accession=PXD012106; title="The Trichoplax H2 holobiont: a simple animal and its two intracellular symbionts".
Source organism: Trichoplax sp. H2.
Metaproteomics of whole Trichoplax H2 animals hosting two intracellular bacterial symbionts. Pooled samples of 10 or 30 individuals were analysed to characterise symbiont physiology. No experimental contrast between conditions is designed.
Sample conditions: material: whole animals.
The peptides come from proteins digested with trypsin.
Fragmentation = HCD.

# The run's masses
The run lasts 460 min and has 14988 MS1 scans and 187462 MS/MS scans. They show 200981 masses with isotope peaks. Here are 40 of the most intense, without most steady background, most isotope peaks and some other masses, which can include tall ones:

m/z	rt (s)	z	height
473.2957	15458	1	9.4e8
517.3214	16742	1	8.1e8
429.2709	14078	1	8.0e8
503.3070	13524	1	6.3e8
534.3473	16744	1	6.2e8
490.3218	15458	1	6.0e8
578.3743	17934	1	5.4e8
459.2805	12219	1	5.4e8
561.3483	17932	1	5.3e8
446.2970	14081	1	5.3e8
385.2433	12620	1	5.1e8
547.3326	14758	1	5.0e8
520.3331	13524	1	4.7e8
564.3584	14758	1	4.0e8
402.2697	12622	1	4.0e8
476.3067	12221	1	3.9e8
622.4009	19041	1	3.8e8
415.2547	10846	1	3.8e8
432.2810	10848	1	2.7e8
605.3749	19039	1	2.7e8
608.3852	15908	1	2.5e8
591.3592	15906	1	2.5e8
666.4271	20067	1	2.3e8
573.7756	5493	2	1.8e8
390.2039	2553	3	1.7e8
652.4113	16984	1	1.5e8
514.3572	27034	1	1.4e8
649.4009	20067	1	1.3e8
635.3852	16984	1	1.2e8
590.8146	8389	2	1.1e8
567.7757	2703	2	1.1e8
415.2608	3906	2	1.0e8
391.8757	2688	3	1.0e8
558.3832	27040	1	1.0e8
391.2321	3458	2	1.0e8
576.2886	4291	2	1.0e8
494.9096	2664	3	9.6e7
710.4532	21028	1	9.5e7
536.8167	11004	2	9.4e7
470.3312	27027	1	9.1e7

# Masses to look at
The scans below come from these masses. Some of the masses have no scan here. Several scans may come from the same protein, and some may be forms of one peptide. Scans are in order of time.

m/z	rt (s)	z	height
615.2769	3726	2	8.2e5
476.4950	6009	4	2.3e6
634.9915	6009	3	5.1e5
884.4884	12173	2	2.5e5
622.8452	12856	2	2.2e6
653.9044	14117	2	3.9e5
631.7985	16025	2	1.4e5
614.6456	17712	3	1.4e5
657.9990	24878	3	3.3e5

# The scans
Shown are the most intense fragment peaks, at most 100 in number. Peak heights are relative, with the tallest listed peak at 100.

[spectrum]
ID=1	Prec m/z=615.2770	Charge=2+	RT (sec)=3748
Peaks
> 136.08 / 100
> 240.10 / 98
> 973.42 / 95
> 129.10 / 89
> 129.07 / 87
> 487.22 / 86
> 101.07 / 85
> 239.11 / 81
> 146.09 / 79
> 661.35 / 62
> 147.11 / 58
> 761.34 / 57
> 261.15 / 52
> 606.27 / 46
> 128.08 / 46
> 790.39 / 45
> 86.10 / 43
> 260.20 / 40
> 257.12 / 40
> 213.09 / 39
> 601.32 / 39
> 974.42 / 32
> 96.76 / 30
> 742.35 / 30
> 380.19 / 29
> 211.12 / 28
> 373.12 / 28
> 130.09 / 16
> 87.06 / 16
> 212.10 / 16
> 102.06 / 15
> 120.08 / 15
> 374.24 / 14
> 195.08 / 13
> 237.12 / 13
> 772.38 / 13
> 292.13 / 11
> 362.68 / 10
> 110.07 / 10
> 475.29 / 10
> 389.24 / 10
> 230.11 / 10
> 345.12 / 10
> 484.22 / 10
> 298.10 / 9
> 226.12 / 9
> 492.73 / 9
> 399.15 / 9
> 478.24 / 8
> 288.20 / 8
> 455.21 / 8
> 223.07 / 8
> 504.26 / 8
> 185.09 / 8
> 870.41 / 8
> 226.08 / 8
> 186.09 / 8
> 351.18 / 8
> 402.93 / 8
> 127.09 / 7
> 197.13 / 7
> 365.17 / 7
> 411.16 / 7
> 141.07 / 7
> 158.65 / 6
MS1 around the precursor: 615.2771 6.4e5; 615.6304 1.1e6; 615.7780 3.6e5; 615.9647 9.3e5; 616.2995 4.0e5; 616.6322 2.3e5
Potential peptides:
* QQPDC[Carbamidomethyl]PDELK (confident, 99%)
Protein: maleylacetoacetate isomerase (TRIADDRAFT_32265, B3SAD2, Trichoplax adhaerens)
Labelled peaks:
* 147.11 = y1
* 260.20 = y2
* 389.24 = y3
* 601.32 = y5
* 761.34 = y6
* 973.42 = y8
* 487.22 = y8²⁺
* 257.12 = b2
* 129.10 = y1-H2O
* 130.09 = y1-NH3
* 239.11 = b2-H2O
* 240.10 = b2-NH3
* 101.07 = a1
* 606.27 = parent-H2O²⁺
* 185.09 = internal-PD-CO
* 213.09 = internal-PD
* 226.12 = internal-QP
* 373.12 = internal-PDC[Carbamidomethyl]
* 455.21 = internal-PDEL
* 86.10 = immonium L/I
* 102.06 = immonium E
Likely co-fragmented peptide: GPSHVTYQNAEGETINK, 3+, precursor 615.63. Ions: y2 261.15, y3 374.24, y4 475.29, b5 478.24, y6 661.35, y7 790.39, b8 870.41

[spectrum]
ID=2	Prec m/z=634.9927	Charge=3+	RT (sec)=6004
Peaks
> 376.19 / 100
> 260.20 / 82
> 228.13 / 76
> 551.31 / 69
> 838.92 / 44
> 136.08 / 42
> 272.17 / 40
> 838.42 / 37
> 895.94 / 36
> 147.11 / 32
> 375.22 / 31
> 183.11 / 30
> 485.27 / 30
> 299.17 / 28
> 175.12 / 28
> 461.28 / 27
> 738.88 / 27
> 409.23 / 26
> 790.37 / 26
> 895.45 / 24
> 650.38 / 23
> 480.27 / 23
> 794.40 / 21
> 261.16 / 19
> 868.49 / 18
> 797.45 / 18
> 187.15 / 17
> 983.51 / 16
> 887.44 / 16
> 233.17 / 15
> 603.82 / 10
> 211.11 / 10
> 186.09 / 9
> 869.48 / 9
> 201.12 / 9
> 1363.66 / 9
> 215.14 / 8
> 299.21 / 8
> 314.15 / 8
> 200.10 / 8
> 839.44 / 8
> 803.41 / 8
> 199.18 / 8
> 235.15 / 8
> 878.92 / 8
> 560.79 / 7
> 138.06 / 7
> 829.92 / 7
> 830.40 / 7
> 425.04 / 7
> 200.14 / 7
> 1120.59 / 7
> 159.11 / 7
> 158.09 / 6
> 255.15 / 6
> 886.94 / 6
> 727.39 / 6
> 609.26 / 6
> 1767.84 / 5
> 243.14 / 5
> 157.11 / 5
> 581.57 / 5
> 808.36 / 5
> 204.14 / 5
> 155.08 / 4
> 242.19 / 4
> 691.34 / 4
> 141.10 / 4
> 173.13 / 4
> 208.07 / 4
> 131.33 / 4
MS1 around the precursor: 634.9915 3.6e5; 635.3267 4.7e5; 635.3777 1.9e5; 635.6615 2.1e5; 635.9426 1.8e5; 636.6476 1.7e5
Potential peptides:
* INAQLENHDAFVAAHPR (confident, 99%)
Protein: maleylacetoacetate isomerase (TRIADDRAFT_32265, B3SAD2, Trichoplax adhaerens)
Labelled peaks:
* 175.12 = y1
* 272.17 = y2
* 409.23 = y3
* 480.27 = y4
* 551.31 = y5
* 650.38 = y6
* 797.45 = y7
* 868.49 = y8
* 983.51 = y9
* 1120.59 = y10
* 560.79 = y10²⁺
* 1363.66 = y12
* 738.88 = y13²⁺
* 838.42 = y15²⁺
* 895.45 = y16²⁺
* 228.13 = b2
* 299.17 = b3
* 157.11 = y1-H2O
* 158.09 = y1-NH3
* 255.15 = y2-NH3
* 794.40 = y14-NH3²⁺
* 829.92 = y15-NH3²⁺
* 886.94 = y16-NH3²⁺
* 211.11 = b2-NH3
* 200.14 = a2
* 186.09 = internal-NA
* 200.10 = internal-AQ
* 215.14 = internal-LE-CO
* 243.14 = internal-LE
* 314.15 = internal-NAQ
* 838.92 = y15²⁺ M+1

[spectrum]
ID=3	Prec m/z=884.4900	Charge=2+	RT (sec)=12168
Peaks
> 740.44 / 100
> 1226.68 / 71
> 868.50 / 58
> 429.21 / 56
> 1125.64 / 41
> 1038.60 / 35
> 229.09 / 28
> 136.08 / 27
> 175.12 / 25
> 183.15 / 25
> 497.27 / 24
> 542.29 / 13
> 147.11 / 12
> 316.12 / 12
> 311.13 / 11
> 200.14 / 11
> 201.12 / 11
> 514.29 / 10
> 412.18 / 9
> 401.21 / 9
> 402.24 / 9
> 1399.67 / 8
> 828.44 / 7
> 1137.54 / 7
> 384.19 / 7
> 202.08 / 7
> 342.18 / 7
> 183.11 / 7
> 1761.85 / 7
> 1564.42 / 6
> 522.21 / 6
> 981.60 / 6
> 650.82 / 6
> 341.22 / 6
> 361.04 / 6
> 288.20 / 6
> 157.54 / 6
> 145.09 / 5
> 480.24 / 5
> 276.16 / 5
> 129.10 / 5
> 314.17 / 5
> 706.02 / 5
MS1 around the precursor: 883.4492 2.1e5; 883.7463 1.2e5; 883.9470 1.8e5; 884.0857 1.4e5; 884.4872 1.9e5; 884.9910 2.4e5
Potential peptides:
* ISNNITSGIQPIQNLR (confident, 99%)
Protein: maleylacetoacetate isomerase (TRIADDRAFT_32265, B3SAD2, Trichoplax adhaerens)
Labelled peaks:
* 175.12 = y1
* 288.20 = y2
* 402.24 = y3
* 740.44 = y6
* 868.50 = y7
* 1038.60 = y9
* 1125.64 = y10
* 1226.68 = y11
* 201.12 = b2
* 429.21 = b4
* 542.29 = b5
* 183.11 = b2-H2O
* 412.18 = b4-NH3
* 401.21 = a4
* 514.29 = a5
* 202.08 = internal-SN
* 229.09 = internal-NN
* 316.12 = internal-SNN
* 342.18 = internal-NNI

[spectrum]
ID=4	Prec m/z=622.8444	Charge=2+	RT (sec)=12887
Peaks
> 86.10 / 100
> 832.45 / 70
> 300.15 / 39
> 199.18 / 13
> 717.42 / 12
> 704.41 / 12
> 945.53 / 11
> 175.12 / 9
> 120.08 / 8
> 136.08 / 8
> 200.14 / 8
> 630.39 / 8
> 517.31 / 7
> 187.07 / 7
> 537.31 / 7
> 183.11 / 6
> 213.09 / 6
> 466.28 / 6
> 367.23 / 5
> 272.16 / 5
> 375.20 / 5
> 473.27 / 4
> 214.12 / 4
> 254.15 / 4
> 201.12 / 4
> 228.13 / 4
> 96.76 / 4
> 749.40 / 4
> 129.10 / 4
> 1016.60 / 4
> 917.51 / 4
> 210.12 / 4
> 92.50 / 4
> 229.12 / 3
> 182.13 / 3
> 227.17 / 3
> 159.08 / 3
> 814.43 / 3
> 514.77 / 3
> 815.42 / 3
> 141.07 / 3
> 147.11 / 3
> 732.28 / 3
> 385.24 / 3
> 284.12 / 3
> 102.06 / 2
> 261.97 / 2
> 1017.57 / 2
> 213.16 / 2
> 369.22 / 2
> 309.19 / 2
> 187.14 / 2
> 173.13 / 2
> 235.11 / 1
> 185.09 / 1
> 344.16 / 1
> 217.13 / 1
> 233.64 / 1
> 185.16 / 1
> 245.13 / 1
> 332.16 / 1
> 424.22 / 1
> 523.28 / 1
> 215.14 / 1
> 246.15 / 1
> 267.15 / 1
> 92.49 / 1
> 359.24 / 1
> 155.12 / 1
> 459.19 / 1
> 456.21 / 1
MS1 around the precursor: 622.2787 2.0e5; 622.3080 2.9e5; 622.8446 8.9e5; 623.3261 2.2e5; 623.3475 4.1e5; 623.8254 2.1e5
Potential peptides: not identified
Some peaks fit a peptide that may have been co-isolated: ASIPM[Oxidation]VDTGDIPDAPPPR, 3+, precursor 622.31. Ions: b2 159.08, y1 175.12, b3 272.16, y3 369.22, y4 466.28, y5 537.31, y7 749.40

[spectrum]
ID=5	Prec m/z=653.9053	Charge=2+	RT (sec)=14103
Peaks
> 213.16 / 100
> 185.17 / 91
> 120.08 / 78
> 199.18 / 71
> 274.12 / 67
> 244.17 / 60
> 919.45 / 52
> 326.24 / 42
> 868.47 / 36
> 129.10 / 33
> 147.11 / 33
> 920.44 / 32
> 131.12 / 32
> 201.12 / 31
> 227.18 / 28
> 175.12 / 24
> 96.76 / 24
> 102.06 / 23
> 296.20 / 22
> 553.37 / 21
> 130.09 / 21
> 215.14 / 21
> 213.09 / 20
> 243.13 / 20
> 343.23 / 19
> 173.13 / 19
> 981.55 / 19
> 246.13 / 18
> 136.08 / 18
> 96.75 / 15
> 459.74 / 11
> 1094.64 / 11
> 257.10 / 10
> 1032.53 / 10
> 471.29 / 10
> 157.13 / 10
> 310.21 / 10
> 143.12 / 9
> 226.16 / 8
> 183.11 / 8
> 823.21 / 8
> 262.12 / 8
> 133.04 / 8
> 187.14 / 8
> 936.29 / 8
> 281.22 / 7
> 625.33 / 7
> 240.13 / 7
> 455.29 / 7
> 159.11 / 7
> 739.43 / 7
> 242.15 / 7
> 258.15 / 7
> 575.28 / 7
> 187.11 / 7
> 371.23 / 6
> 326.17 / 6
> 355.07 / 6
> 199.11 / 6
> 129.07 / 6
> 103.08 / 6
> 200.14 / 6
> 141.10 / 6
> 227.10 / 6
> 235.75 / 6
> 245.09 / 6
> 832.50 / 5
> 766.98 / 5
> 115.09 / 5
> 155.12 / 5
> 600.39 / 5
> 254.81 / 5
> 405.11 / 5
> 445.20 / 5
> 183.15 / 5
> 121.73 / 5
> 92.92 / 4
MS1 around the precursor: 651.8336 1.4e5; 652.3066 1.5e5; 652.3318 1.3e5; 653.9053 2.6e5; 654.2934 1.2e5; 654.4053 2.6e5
Potential peptides:
* LVLIEGEPIVPK (confident, 99%)
Protein: Anoctamin (TRIADDRAFT_22642, B3RR64, Trichoplax adhaerens)
Labelled peaks:
* 147.11 = y1
* 244.17 = y2
* 343.23 = y3
* 553.37 = y5
* 739.43 = y7
* 868.47 = y8
* 981.55 = y9
* 1094.64 = y10
* 213.16 = b2
* 326.24 = b3
* 129.10 = y1-H2O
* 130.09 = y1-NH3
* 226.16 = y2-H2O
* 185.17 = a2
* 310.21 = internal-PIV
* 455.29 = internal-VLIE
* 102.06 = immonium E

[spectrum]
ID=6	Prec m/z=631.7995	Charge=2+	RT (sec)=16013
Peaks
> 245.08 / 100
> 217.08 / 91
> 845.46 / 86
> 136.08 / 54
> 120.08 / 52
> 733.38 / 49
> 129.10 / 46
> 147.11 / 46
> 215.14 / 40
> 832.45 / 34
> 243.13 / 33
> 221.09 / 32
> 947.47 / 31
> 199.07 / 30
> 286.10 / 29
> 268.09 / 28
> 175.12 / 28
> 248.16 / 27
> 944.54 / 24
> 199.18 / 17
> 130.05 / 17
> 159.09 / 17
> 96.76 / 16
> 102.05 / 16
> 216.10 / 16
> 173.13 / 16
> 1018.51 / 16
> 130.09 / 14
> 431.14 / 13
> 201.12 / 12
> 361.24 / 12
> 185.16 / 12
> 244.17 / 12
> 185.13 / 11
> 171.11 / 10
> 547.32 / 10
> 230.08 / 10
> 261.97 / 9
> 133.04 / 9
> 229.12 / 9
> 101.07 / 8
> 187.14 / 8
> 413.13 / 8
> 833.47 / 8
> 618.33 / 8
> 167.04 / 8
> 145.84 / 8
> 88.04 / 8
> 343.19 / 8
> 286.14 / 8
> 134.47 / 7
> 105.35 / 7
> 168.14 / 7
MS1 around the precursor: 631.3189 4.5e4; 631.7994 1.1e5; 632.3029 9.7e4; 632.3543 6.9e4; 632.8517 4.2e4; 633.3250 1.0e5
Potential peptides: unknown

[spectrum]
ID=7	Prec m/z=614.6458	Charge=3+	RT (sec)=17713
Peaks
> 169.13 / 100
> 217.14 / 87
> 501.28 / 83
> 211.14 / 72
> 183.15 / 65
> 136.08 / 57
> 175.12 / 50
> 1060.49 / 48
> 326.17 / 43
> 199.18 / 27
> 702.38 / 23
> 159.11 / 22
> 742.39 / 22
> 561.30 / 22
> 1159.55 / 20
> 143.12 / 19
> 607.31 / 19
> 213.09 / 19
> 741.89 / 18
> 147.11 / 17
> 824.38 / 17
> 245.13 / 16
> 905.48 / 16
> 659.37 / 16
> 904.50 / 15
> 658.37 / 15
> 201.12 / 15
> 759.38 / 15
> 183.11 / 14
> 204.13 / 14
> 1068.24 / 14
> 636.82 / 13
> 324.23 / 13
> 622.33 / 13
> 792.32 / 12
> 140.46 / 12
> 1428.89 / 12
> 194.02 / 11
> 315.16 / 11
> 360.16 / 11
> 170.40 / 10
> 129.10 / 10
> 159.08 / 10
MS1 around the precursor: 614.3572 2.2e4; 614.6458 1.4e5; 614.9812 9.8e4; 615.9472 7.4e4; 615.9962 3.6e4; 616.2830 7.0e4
Potential peptides: no confident match

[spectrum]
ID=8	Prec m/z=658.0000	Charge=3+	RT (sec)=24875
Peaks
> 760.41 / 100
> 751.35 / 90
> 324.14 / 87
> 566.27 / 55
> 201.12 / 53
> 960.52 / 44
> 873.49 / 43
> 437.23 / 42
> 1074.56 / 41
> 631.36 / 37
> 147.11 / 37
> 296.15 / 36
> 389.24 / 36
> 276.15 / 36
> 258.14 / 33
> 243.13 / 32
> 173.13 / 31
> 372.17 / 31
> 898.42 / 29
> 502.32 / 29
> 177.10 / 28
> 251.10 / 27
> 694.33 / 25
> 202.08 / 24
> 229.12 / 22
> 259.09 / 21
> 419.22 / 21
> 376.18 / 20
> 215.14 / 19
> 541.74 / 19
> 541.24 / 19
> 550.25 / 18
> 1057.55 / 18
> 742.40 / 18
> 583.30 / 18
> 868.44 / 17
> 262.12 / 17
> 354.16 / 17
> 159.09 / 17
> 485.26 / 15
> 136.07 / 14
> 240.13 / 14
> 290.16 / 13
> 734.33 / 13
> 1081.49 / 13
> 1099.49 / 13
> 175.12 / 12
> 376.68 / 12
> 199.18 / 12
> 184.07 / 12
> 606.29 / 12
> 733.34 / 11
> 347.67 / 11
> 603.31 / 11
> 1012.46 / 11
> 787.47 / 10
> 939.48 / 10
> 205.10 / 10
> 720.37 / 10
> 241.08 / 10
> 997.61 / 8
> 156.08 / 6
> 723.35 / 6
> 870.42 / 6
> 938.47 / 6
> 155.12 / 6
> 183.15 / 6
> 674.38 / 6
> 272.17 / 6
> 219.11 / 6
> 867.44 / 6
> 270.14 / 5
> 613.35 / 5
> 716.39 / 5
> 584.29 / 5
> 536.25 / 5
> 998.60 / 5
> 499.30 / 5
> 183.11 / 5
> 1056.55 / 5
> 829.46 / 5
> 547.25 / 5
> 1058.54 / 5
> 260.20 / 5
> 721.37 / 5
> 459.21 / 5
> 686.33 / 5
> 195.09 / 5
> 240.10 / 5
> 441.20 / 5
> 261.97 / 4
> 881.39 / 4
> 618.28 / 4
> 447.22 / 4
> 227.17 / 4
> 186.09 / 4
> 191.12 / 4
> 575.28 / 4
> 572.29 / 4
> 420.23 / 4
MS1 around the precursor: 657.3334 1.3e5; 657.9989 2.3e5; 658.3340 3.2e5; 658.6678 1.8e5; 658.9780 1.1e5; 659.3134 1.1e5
Potential peptides:
* HWIEQGFNSLEELLEK (confident, 99%)
Protein: maleylacetoacetate isomerase (TRIADDRAFT_32265, B3SAD2, Trichoplax adhaerens)
Labelled peaks:
* 147.11 = y1
* 276.15 = y2
* 389.24 = y3
* 502.32 = y4
* 631.36 = y5
* 760.41 = y6
* 873.49 = y7
* 960.52 = y8
* 1074.56 = y9
* 324.14 = b2
* 437.23 = b3
* 566.27 = b4
* 694.33 = b5
* 347.67 = b5²⁺
* 751.35 = b6
* 376.18 = b6²⁺
* 898.42 = b7
* 1012.46 = b8
* 1099.49 = b9
* 550.25 = b9²⁺
* 258.14 = y2-H2O
* 613.35 = y5-H2O
* 742.40 = y6-H2O
* 1056.55 = y9-H2O
* 419.22 = b3-H2O
* 733.34 = b6-H2O
* 734.33 = b6-NH3
* 881.39 = b7-NH3
* 441.20 = b7-NH3²⁺
* 1081.49 = b9-H2O
* 541.24 = b9-H2O²⁺
* 296.15 = a2
* 870.42 = a7
* 173.13 = internal-SL-CO
* 177.10 = internal-GF-CO
* 183.11 = internal-SL-H2O
* 184.07 = internal-NS-H2O
* 186.09 = internal-QG
* 199.18 = internal-LL-CO
* 201.12 = internal-SL
* 202.08 = internal-NS
* 205.10 = internal-GF
* 215.14 = internal-IE-CO
* 227.17 = internal-LL
* 241.08 = internal-EE-H2O
* 243.13 = internal-IE
* 259.09 = internal-EE
* 262.12 = internal-FN
* 354.16 = internal-LEE-H2O
* 372.17 = internal-LEE
* 459.21 = internal-SLEE
* 485.26 = internal-LEEL
* 159.09 = immonium W
* 541.74 = b9-H2O²⁺ M+1

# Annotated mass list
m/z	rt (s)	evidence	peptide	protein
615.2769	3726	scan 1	QQPDC[Carbamidomethyl]PDELK	maleylacetoacetate isomerase (B3SAD2)
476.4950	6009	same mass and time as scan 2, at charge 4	INAQLENHDAFVAAHPR	maleylacetoacetate isomerase (B3SAD2)
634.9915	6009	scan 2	INAQLENHDAFVAAHPR	maleylacetoacetate isomerase (B3SAD2)
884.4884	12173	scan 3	ISNNITSGIQPIQNLR	maleylacetoacetate isomerase (B3SAD2)
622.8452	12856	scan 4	unknown	-
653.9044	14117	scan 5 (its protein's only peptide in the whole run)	LVLIEGEPIVPK	Anoctamin (B3RR64) (rests on one peptide)
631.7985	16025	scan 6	unknown	-
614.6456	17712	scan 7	unknown	-
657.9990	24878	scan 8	HWIEQGFNSLEELLEK	maleylacetoacetate isomerase (B3SAD2)

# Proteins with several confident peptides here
- Scans 1, 2, 3 and 8: 4 peptides of maleylacetoacetate isomerase (TRIADDRAFT_32265, B3SAD2, Trichoplax adhaerens). These scans cover residues 97-112, 128-143 and 184-210 of its 210 residues.